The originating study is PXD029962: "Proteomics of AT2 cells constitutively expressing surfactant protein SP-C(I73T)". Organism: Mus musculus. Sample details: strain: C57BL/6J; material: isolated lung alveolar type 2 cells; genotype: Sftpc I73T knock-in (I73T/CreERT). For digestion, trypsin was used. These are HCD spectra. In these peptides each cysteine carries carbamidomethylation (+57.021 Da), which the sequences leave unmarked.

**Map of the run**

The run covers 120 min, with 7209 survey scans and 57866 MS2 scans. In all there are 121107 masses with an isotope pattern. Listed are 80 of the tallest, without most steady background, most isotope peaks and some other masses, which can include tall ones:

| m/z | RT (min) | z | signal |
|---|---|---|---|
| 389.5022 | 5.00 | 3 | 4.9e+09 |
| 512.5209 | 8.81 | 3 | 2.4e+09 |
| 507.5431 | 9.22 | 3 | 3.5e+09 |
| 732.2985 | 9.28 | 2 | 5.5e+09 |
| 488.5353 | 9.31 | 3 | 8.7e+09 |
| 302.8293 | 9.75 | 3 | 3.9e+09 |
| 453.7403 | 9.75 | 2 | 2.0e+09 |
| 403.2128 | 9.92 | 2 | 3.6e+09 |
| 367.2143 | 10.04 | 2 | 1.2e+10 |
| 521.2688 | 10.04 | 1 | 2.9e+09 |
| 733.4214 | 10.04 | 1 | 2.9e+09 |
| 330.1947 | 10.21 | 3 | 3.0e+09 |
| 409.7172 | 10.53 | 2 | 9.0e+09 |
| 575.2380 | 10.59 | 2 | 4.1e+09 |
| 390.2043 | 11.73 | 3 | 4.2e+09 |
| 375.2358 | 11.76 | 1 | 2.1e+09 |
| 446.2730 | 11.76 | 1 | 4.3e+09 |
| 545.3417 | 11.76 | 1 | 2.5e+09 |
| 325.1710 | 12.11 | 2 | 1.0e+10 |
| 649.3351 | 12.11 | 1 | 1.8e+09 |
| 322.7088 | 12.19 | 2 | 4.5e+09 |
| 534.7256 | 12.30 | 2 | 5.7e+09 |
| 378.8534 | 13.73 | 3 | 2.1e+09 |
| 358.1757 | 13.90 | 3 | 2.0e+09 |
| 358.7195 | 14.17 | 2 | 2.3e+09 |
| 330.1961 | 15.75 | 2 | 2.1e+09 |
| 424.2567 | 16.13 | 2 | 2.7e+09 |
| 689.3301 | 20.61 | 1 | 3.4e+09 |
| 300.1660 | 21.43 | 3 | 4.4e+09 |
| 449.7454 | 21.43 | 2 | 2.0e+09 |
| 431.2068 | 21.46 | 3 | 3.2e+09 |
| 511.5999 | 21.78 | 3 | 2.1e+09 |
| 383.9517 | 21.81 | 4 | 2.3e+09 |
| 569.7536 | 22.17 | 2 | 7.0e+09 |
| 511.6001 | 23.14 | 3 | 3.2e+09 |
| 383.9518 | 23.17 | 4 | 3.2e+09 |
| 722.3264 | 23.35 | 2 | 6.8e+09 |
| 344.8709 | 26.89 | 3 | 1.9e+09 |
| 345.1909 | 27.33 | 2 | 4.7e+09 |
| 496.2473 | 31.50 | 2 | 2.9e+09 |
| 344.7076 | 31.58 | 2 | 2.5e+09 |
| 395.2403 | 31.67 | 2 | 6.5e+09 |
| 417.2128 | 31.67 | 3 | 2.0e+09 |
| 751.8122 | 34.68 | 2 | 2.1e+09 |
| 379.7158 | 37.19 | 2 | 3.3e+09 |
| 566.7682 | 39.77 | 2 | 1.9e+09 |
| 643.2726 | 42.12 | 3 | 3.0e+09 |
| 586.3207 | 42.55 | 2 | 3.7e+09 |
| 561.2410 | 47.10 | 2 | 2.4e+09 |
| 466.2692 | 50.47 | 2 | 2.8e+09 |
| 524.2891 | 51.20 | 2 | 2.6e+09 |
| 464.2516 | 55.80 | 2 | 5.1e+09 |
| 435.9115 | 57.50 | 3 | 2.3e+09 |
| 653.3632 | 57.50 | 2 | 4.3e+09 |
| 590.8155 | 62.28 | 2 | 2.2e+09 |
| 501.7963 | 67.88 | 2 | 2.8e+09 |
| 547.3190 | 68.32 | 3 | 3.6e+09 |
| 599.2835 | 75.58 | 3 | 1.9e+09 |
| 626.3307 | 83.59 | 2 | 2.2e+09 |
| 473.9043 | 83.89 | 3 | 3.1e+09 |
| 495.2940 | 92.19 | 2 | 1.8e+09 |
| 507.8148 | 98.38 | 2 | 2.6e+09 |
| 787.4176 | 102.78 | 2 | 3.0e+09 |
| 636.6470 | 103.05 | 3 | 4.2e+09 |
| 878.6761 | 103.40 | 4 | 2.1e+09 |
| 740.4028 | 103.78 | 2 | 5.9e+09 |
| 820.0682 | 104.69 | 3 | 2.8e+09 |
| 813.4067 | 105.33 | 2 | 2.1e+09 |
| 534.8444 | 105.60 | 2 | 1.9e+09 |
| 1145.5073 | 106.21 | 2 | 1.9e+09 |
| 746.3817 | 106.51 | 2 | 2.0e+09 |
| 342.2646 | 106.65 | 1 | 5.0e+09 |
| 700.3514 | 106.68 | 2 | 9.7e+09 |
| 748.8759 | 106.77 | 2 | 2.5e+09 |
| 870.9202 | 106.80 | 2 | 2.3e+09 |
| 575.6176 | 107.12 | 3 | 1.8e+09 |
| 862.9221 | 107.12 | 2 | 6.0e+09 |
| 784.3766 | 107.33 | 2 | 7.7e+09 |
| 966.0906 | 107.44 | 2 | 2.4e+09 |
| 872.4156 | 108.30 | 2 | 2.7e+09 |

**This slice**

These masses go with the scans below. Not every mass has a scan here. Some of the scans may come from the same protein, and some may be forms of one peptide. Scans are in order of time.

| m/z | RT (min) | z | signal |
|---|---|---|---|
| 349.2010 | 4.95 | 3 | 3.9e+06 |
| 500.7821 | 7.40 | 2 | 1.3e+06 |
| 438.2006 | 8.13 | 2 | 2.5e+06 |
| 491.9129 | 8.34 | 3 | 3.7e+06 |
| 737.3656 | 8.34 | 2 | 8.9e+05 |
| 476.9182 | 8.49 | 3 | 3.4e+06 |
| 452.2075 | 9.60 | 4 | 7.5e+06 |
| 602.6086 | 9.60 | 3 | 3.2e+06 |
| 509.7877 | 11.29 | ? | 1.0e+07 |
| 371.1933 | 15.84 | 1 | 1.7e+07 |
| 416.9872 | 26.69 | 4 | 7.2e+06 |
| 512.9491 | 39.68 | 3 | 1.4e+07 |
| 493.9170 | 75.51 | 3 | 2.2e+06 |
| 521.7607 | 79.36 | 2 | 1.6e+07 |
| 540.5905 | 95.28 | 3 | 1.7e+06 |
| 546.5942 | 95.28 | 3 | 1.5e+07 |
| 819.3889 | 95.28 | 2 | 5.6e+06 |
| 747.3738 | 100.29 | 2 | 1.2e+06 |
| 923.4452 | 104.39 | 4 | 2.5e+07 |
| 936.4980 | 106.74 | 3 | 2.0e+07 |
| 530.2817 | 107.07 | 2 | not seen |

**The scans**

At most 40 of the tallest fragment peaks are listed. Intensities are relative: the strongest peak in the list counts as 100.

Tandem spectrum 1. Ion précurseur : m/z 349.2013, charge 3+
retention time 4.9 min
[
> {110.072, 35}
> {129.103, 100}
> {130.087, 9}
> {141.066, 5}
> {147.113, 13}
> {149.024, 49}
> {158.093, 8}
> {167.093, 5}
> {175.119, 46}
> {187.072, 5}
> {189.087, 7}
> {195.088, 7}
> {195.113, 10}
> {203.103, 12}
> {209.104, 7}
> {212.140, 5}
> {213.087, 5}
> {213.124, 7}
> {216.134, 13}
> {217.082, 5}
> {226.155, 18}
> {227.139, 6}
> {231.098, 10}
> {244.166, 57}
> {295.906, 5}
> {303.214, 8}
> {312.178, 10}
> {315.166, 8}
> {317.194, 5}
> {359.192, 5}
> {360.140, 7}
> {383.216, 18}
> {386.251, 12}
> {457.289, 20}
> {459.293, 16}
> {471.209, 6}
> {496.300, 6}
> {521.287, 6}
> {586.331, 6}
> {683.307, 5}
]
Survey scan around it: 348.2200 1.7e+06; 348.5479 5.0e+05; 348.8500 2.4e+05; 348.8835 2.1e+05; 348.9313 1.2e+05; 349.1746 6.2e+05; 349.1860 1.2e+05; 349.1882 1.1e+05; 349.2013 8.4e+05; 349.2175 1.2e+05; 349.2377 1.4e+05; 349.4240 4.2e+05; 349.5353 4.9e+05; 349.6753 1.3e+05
Call: KTEEVSKPK (high, 99%)
From: Calpastatin (Cast, P51125)
Peaks accounted for:
- 147.113: y1
- 244.166: y2
- 459.293: y4
- 359.192: b3
- 129.103: y1-H2O
- 130.087: y1-NH3
- 226.155: y2-H2O
- 227.139: y2-NH3
- 212.140: b2-H2O
- 213.124: b2-NH3
- 471.209: b4-NH3
- 360.140: int(TEE)

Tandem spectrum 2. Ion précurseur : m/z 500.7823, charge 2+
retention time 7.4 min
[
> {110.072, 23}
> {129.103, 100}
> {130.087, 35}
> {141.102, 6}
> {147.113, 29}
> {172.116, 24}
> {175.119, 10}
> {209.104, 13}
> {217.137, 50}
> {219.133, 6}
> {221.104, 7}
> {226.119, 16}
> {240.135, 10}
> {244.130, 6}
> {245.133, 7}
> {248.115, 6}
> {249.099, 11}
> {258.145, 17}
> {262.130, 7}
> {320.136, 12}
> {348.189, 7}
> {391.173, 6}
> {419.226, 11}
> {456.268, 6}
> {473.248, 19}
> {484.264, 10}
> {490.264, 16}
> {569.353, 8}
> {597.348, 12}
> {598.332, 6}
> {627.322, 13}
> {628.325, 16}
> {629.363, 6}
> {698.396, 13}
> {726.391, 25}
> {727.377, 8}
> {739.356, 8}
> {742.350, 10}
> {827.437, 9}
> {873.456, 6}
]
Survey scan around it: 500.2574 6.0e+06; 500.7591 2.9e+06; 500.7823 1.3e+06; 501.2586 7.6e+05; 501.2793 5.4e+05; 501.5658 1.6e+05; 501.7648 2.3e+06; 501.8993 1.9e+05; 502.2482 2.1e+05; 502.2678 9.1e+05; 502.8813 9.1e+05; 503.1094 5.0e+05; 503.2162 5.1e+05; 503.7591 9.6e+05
Call: RQQALEQK (high, 98%)
From: Coiled-coil domain containing 187 (Ccdc187, A0A2I3BPI0)
Peaks accounted for:
- 147.113: y1
- 484.264: b4
- 597.348: b5
- 726.391: b6
- 129.103: y1-H2O
- 130.087: y1-NH3
- 258.145: y2-NH3
- 698.396: y6-H2O
- 827.437: y7-NH3
- 456.268: a4
- 569.353: a5

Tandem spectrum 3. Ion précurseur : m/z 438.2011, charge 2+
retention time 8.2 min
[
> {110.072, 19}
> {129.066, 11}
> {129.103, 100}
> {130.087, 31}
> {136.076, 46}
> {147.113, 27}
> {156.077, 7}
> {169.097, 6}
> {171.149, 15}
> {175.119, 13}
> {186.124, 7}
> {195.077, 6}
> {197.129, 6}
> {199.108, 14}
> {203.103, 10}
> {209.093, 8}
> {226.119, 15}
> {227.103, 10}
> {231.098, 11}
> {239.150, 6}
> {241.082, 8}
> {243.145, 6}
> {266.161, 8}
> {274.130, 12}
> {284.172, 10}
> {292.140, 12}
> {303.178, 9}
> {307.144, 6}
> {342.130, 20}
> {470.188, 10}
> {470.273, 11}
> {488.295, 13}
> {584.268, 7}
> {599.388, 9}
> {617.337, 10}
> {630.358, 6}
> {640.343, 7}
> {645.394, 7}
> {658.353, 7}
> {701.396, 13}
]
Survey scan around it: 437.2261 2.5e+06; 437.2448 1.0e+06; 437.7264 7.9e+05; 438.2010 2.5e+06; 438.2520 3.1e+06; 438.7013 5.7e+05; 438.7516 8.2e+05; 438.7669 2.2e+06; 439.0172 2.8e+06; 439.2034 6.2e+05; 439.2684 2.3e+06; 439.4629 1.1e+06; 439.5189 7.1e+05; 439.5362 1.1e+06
Call: EPNLDCK (low, 45%)
From: HORMA domain-containing protein 1 (Hormad1, Q9D5T7), if the peptide is right
Peaks accounted for:
- 147.113: y1
- 307.144: y2
- 227.103: b2
- 129.103: y1-H2O
- 130.087: y1-NH3
- 209.093: b2-H2O
- 199.108: a2

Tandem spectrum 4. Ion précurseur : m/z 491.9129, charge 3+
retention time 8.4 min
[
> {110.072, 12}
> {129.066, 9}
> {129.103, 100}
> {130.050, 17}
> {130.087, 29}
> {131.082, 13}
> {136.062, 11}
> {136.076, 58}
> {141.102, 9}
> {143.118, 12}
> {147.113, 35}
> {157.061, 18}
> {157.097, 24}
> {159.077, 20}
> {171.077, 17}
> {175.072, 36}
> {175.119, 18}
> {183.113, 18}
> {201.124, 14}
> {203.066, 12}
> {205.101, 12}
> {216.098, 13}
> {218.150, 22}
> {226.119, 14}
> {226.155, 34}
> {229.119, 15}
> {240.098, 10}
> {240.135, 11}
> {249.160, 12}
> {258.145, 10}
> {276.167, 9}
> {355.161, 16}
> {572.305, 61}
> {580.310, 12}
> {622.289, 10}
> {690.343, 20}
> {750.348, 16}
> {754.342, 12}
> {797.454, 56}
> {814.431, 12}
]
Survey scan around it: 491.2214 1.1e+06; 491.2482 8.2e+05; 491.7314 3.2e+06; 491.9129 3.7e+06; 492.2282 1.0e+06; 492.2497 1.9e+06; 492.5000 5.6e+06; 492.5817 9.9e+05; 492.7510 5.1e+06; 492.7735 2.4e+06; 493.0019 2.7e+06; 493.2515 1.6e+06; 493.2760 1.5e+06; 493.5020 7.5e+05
Call: DSTSASQPKPQEAK (fairly high, 90%)
From: Coiled-coil domain containing 187 (Ccdc187, A0A2I3BPI0)
Peaks accounted for:
- 147.113: y1
- 218.150: y2
- 572.305: y5
- 797.454: y7
- 203.066: b2
- 129.103: y1-H2O
- 130.087: y1-NH3
- 201.124: y2-NH3
- 175.072: a2
- 355.161: int(PQE)
- 580.310: int(PKPQE)

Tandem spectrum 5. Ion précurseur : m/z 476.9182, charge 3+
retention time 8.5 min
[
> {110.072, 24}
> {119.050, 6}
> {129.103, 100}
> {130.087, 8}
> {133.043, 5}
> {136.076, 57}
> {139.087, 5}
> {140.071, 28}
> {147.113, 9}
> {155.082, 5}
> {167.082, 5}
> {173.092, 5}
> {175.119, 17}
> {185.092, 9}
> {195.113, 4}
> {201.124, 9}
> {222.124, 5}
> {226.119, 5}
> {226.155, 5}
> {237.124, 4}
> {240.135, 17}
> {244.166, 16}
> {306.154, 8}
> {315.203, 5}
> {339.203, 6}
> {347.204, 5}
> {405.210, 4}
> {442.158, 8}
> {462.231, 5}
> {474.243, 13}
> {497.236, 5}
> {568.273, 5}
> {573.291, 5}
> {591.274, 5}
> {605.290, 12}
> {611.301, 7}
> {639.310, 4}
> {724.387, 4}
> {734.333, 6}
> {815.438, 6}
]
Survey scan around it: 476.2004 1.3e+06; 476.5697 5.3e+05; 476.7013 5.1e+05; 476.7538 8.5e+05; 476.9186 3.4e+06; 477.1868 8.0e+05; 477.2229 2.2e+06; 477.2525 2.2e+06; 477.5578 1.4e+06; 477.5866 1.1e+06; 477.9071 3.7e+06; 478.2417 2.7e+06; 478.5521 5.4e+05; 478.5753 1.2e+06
Call: Q[Ammonia-loss]KVVEKEAETER (very low, 35%)
From: Erlin-2 (Erlin2, Q8BFZ9) (or a close relative), if the peptide is right
Peaks accounted for:
- 175.119: y1
- 405.210: y3
- 605.290: y5
- 734.333: y6
- 240.135: b2
- 339.203: b3
- 222.124: b2-H2O

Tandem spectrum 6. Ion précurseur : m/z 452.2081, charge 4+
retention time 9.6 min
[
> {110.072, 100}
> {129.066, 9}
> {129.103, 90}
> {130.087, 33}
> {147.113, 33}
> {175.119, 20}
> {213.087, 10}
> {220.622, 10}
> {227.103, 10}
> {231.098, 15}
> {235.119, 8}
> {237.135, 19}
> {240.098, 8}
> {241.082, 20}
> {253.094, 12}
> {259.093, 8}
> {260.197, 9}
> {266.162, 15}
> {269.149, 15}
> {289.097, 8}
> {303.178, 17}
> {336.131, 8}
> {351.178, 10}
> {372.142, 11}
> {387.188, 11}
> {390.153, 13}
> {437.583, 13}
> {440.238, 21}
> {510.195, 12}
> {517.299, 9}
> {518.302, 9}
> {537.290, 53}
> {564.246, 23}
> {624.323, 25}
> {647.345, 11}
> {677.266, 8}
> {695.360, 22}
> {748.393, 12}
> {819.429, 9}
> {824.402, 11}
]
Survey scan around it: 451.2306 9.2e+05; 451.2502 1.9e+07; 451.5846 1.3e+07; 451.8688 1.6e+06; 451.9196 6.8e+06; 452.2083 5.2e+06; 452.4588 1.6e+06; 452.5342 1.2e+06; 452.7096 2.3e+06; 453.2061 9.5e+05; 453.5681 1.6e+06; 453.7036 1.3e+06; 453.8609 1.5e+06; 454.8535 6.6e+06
Call: VSEHSSPEEEASPHQR (fairly high, 90%)
From: Protein phosphatase 1 regulatory subunit 1B (Ppp1r1b, Q60829)
Peaks accounted for:
- 175.119: y1
- 303.178: y2
- 440.238: y3
- 220.622: y3++
- 537.290: y4
- 269.149: y4++
- 624.323: y5
- 695.360: y6
- 824.402: y7
- 110.072: imm H

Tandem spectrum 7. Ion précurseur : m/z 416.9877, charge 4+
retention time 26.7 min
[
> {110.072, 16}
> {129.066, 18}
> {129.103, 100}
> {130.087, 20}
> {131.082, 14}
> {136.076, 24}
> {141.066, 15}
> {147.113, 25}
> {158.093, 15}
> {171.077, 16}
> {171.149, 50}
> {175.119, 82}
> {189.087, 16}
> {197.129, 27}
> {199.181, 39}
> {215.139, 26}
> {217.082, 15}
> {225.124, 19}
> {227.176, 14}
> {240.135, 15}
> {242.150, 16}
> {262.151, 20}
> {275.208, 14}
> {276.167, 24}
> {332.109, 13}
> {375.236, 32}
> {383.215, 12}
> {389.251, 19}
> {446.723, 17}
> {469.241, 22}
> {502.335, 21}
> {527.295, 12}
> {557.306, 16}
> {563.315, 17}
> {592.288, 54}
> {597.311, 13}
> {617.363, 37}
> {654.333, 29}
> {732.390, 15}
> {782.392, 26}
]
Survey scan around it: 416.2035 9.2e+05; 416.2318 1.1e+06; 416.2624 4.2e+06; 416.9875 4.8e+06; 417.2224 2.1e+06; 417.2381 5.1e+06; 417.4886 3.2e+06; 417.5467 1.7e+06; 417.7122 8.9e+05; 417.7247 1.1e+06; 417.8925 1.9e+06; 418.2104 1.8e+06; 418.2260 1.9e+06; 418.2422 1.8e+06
Call: VVGTAGSDEKVAYLKK (low, 60%)
From: Prostaglandin reductase 1 (Ptgr1, Q91YR9), if the peptide is right
Peaks accounted for:
- 147.113: y1
- 275.208: y2
- 129.103: y1-H2O
- 130.087: y1-NH3
- 171.149: a2
- 136.076: imm Y

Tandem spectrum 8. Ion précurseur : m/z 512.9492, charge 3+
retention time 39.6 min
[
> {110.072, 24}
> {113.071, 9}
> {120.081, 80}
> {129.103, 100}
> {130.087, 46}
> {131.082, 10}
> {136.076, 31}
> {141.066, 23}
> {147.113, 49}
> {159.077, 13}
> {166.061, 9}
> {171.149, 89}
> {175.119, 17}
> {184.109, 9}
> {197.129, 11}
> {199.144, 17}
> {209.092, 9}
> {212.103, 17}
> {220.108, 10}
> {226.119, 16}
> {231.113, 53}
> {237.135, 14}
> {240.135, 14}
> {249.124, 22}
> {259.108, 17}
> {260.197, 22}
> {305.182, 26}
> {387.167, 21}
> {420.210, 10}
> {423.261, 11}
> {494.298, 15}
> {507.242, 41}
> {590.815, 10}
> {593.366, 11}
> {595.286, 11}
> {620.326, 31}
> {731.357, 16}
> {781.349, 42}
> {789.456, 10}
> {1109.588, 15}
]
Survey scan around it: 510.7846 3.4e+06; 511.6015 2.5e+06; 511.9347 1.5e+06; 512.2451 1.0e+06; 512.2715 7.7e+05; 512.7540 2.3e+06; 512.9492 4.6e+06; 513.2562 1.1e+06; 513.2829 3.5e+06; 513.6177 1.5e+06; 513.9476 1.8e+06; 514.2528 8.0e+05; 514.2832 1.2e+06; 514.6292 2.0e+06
Call: VVGTAGSDEKVAYLK (high, 99%)
From: Prostaglandin reductase 1 (Ptgr1, Q91YR9)
Peaks accounted for:
- 147.113: y1
- 260.197: y2
- 423.261: y3
- 494.298: y4
- 593.366: y5
- 1109.588: y10
- 590.815: y11++
- 199.144: b2
- 129.103: y1-H2O
- 130.087: y1-NH3
- 171.149: a2
- 136.076: imm Y
Looks chimeric with: EFQLSDSAK, charge 2, m/z 512.75; its peaks: y3 305.182, y4 420.210, y5 507.242, y6 620.326

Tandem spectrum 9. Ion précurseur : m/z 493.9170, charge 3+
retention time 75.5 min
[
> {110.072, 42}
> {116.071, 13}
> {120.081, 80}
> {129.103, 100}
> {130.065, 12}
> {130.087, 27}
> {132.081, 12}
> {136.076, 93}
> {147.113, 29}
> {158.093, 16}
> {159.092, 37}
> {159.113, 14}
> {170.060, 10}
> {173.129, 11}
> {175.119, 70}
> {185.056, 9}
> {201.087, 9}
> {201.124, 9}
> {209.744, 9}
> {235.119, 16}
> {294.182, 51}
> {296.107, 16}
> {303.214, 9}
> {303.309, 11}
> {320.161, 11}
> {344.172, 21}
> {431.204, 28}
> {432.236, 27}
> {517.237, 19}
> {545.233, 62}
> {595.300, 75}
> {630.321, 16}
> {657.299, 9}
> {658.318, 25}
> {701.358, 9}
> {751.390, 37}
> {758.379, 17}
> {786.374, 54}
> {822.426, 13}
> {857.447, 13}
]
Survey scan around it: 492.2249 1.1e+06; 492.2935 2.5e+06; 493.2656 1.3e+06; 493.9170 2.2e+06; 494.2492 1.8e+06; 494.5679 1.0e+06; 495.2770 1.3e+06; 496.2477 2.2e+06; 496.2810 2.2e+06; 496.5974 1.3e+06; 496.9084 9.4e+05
Call: GRDSELAGVYAWR (high, 99%)
From: Coiled-coil domain containing 187 (Ccdc187, A0A2I3BPI0)
Peaks accounted for:
- 175.119: y1
- 432.236: y3
- 595.300: y4
- 751.390: y6
- 822.426: y7
- 545.233: b5
- 658.318: b6
- 786.374: b8
- 158.093: y1-NH3
- 344.172: y2-NH3
- 517.237: a5
- 630.321: a6
- 758.379: a8
- 320.161: int(GVY)
- 136.076: imm Y
- 159.092: imm W

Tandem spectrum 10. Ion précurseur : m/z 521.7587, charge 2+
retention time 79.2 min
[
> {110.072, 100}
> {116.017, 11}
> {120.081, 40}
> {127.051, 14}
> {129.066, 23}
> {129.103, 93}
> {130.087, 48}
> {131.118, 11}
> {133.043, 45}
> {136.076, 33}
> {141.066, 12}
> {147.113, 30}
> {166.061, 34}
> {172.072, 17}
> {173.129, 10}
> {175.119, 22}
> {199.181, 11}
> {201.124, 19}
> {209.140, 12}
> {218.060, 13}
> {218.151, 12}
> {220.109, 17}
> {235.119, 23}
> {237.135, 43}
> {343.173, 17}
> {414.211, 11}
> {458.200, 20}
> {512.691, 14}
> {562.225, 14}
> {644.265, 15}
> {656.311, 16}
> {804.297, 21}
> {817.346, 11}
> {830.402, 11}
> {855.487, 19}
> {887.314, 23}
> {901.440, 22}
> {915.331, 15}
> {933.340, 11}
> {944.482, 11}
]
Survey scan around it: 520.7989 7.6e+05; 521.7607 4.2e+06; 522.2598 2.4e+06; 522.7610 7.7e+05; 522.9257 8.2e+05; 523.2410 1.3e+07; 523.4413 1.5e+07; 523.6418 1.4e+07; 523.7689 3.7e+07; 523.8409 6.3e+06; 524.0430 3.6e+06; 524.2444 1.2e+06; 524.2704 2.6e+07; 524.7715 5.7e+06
Call: LLCGGGAAAD[Dehydrated]R (low, 40%)
From: Aldehyde dehydrogenase, mitochondrial (Aldh2, P47738), if the peptide is right
Peaks accounted for:
- 175.119: y1
- 343.173: y3
- 414.211: y4
- 656.311: y8
- 199.181: a2
- 133.043: imm C(cam)

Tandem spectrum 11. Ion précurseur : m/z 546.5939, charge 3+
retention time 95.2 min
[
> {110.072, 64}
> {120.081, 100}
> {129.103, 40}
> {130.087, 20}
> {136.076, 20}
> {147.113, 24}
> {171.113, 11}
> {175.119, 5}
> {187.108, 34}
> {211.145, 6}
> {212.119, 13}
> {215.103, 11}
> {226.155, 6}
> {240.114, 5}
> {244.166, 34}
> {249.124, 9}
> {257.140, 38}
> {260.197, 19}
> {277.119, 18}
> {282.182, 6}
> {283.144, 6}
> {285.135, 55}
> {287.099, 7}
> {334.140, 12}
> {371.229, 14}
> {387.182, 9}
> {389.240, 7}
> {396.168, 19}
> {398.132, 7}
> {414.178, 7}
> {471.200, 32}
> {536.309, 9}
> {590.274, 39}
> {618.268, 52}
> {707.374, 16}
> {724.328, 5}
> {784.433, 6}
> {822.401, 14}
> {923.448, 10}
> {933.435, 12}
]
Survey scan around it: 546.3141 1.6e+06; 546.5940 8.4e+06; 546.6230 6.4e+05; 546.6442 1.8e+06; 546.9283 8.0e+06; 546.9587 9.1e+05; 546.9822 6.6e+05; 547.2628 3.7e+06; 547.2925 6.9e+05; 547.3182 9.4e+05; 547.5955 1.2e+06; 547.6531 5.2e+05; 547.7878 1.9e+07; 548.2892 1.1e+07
Call: HFEGFPTDGNFELK (high, 99%)
From: Prostaglandin reductase 1 (Ptgr1, Q91YR9)
Peaks accounted for:
- 147.113: y1
- 260.197: y2
- 389.240: y3
- 536.309: y4
- 707.374: y6
- 822.401: y7
- 923.448: y8
- 285.135: b2
- 414.178: b3
- 471.200: b4
- 618.268: b5
- 129.103: y1-H2O
- 130.087: y1-NH3
- 371.229: y3-H2O
- 396.168: b3-H2O
- 257.140: a2
- 590.274: a5
- 249.124: int(FE-CO)
- 277.119: int(FE)
- 287.099: int(DGN)
- 334.140: int(FEG)
- 110.072: imm H
- 120.081: imm F

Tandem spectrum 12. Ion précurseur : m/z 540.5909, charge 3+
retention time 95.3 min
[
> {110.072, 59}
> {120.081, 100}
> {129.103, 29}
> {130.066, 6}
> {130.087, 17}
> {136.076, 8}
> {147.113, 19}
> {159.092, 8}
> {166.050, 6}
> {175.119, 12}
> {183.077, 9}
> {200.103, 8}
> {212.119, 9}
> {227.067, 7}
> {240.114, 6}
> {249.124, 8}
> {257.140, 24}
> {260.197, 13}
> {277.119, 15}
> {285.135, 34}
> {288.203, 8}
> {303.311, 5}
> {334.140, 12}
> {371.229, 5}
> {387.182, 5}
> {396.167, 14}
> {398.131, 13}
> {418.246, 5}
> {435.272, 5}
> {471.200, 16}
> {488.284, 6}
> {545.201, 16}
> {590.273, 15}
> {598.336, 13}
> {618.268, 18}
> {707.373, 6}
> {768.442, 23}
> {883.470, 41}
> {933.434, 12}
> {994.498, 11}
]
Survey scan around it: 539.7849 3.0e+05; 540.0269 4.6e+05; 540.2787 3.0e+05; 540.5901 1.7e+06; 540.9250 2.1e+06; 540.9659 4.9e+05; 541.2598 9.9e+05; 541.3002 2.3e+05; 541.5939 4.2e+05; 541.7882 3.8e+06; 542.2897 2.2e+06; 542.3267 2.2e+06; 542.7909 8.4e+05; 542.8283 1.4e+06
Call: HFEGFPT[Dehydrated]DGNFELK (very low, 20%); alternatively HFEGFPTD[Dehydrated]GNFELK (very low, 15%)
Localization is not certain.
From: Prostaglandin reductase 1 (Ptgr1, Q91YR9), if the peptide is right
Peaks accounted for (best match):
- 147.113: y1
- 260.197: y2
- 707.373: y6
- 285.135: b2
- 471.200: b4
- 618.268: b5
- 129.103: y1-H2O
- 130.087: y1-NH3
- 371.229: y3-H2O
- 396.167: b3-H2O
- 257.140: a2
- 590.273: a5
- 249.124: int(FE-CO)
- 277.119: int(FE)
- 334.140: int(FEG)
- 110.072: imm H
- 120.081: imm F

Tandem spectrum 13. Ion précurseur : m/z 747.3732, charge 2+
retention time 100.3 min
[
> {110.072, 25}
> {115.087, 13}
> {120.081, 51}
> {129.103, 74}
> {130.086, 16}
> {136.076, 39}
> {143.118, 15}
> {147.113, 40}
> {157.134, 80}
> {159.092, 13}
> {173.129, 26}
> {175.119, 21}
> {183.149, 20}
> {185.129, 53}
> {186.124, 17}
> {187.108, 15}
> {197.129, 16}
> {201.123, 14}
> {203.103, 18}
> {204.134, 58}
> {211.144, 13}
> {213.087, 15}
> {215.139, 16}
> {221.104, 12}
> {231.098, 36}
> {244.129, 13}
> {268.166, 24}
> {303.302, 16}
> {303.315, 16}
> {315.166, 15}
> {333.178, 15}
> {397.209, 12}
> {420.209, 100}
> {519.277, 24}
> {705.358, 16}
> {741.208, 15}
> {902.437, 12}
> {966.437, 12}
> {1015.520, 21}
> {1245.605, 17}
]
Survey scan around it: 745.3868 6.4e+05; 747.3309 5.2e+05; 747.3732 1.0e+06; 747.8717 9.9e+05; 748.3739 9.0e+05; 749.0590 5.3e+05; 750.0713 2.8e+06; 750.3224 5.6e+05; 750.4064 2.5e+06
Call: ALTELM[Oxidation]NWVSEGK (high, 99%)
From: Prostaglandin reductase 1 (Ptgr1, Q91YR9)
Peaks accounted for:
- 147.113: y1
- 204.134: y2
- 333.178: y3
- 420.209: y4
- 519.277: y5
- 705.358: y6
- 966.437: y8
- 185.129: b2
- 129.103: y1-H2O
- 130.086: y1-NH3
- 186.124: y2-H2O
- 187.108: y2-NH3
- 315.166: y3-H2O
- 902.437: y8-CH4SO
- 1015.520: y9-CH4SO
- 1245.605: y11-CH4SO
- 268.166: b3-H2O
- 397.209: b4-H2O
- 157.134: a2
- 197.129: int(LT-H2O)
- 203.103: int(TE-CO)
- 213.087: int(TE-H2O)
- 215.139: int(LT)
- 231.098: int(TE)
- 159.092: imm W

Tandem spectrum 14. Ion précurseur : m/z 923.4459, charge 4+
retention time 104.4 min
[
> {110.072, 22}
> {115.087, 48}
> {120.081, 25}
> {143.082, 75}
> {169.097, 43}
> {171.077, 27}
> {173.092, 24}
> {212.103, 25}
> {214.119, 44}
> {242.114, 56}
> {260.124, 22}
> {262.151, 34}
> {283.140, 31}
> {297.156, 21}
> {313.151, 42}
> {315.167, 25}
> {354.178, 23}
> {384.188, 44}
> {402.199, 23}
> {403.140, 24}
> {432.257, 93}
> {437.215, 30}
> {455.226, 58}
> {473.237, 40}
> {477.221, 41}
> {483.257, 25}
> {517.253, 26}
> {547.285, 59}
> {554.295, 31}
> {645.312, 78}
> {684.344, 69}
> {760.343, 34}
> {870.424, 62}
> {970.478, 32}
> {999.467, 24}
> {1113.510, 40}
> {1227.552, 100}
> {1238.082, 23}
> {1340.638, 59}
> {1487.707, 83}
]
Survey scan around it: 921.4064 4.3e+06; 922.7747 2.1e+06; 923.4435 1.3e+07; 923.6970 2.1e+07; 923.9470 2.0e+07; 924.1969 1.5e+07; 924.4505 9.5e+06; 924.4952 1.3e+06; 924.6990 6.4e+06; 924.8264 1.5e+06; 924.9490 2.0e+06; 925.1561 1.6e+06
Call: AAATSAVPAPNHQPEVFCNQIFINNEWHDAVSR (high, 99%)
From: Aldehyde dehydrogenase, mitochondrial (Aldh2, P47738)
Peaks accounted for:
- 262.151: y2
- 432.257: y4
- 547.285: y5
- 684.344: y6
- 870.424: y7
- 999.467: y8
- 1113.510: y9
- 1227.552: y10
- 1340.638: y11
- 1487.707: y12
- 1238.082: y20++
- 143.082: b2
- 214.119: b3
- 315.167: b4
- 402.199: b5
- 473.237: b6
- 297.156: b4-H2O
- 384.188: b5-H2O
- 455.226: b6-H2O
- 554.295: b7-H2O
- 115.087: a2
- 169.097: int(PA)
- 173.092: int(AT)
- 212.103: int(PN)
- 242.114: int(ATS-H2O)
- 260.124: int(ATS)
- 283.140: int(APN)
- 403.140: int(CNQ)
- 477.221: int(PNHQ)
- 517.253: int(PAPNH)
- 645.312: int(PAPNHQ)
- 110.072: imm H
- 120.081: imm F

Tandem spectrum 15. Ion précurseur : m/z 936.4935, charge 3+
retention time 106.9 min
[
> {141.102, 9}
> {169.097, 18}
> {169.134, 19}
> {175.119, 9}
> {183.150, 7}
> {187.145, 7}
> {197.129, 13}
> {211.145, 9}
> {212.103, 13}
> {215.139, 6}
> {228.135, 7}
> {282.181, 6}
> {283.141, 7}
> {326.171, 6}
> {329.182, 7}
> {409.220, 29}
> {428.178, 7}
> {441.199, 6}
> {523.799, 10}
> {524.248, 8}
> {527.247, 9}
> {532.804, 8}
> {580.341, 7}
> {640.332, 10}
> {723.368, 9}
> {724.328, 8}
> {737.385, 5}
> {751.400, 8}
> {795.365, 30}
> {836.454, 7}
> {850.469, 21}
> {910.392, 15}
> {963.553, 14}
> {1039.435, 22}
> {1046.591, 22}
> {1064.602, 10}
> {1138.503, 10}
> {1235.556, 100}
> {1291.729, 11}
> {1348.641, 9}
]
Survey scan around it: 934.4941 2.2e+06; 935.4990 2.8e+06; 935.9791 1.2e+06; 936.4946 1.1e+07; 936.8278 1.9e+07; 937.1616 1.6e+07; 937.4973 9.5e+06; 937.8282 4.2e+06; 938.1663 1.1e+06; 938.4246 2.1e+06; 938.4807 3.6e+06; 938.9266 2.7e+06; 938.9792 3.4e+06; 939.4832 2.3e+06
Call: LPIPDSQVLTINPALPVEDAAEDYAR (high, 99%)
From: 6-phosphogluconolactonase (Pgls, Q9CQ60)
Peaks accounted for:
- 175.119: y1
- 409.220: y3
- 524.248: y4
- 724.328: y6
- 795.365: y7
- 910.392: y8
- 1039.435: y9
- 1138.503: y10
- 1235.556: y11
- 1348.641: y12
- 211.145: b2
- 751.400: b7
- 850.469: b8
- 963.553: b9
- 1064.602: b10
- 1291.729: b12
- 1046.591: b10-H2O
- 183.150: a2
- 141.102: int(PA-CO)
- 169.097: int(PA)
- 169.134: int(PV-CO)
- 187.145: int(LT-CO)
- 197.129: int(PV)
- 212.103: int(NP)
- 215.139: int(LT)
- 228.135: int(QV)
- 282.181: int(PAL)
- 283.141: int(NPA)
- 326.171: int(IPD)
- 329.182: int(TIN)
- 428.178: int(PDSQ)
- 441.199: int(PVED)
- 527.247: int(PDSQV)
- 640.332: int(PDSQVL)

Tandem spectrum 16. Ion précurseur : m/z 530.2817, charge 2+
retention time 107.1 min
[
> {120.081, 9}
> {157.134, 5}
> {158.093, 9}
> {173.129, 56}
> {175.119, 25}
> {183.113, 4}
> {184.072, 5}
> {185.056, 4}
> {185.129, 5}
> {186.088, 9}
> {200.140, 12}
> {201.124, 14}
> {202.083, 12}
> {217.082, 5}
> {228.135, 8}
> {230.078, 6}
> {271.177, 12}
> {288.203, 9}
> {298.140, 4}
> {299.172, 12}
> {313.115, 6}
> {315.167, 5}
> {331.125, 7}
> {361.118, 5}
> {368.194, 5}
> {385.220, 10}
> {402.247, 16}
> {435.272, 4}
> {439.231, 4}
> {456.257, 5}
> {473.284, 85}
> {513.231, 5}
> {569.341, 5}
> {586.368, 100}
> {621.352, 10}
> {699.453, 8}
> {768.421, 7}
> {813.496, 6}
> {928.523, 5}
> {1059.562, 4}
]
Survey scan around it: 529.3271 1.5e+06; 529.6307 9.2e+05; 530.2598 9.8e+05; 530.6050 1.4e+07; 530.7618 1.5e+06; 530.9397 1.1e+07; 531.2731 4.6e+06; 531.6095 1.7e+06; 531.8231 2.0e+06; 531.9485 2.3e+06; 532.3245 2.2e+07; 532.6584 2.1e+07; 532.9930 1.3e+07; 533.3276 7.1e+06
Call: MDNILANLR (fairly high, 90%)
From: Trifunctional enzyme subunit alpha, mitochondrial (Hadha, Q8BMS1)
Peaks accounted for:
- 175.119: y1
- 288.203: y2
- 402.247: y3
- 473.284: y4
- 586.368: y5
- 699.453: y6
- 813.496: y7
- 928.523: y8
- 361.118: b3
- 158.093: y1-NH3
- 271.177: y2-NH3
- 385.220: y3-NH3
- 456.257: y4-NH3
- 569.341: y5-NH3
- 1059.562: parent
- 157.134: int(LA-CO)
- 185.129: int(LA)
- 186.088: int(AN)
- 200.140: int(NI-CO)
- 202.083: int(DN-CO)
- 228.135: int(NI)
- 230.078: int(DN)
- 299.172: int(LAN)

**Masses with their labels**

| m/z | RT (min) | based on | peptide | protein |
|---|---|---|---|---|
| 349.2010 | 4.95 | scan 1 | KTEEVSKPK | Cast |
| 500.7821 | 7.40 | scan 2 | RQQALEQK | Ccdc187 |
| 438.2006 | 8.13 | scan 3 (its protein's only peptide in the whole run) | EPNLDCK (only a guess) | Hormad1, if the peptide is right (rests on one peptide) |
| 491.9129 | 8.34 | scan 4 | DSTSASQPKPQEAK | Ccdc187 |
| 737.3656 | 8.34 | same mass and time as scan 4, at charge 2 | DSTSASQPKPQEAK | Ccdc187 |
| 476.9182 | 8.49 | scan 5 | Q[Ammonia-loss]KVVEKEAETER (only a guess) | Erlin2 (or a close relative), if the peptide is right |
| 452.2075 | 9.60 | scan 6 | VSEHSSPEEEASPHQR | Ppp1r1b |
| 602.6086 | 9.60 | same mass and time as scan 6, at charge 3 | VSEHSSPEEEASPHQR | Ppp1r1b |
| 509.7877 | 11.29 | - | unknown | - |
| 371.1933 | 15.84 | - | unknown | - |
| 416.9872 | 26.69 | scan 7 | VVGTAGSDEKVAYLKK (uncertain) | Ptgr1, if the peptide is right |
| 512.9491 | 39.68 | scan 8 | VVGTAGSDEKVAYLK | Ptgr1 |
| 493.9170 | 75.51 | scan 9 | GRDSELAGVYAWR | Ccdc187 |
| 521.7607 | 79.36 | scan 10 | LLCGGGAAAD[Dehydrated]R (only a guess) | Aldh2, if the peptide is right |
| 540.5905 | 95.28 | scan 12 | HFEGFPT[Dehydrated]DGNFELK (only a guess) | Ptgr1, if the peptide is right |
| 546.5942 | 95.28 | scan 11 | HFEGFPTDGNFELK | Ptgr1 |
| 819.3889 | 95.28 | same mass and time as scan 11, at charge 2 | HFEGFPTDGNFELK | Ptgr1 |
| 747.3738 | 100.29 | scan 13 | ALTELM[Oxidation]NWVSEGK | Ptgr1 |
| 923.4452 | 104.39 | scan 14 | AAATSAVPAPNHQPEVFCNQIFINNEWHDAVSR | Aldh2 |
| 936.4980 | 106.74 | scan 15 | LPIPDSQVLTINPALPVEDAAEDYAR | Pgls |
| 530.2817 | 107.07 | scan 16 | MDNILANLR | Hadha |

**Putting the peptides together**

- Scans 2, 4 and 9: 3 peptides of Coiled-coil domain containing 187 (Ccdc187, A0A2I3BPI0). These scans cover residues 279-291, 643-650 and 1402-1415 of its 2202 residues.
- Scans 8, 11 and 13: 3 peptides of Prostaglandin reductase 1 (Ptgr1, Q91YR9). These scans cover residues 12-25, 169-183 and 283-295 of its 329 residues. Scans 7 and 12 may belong here too.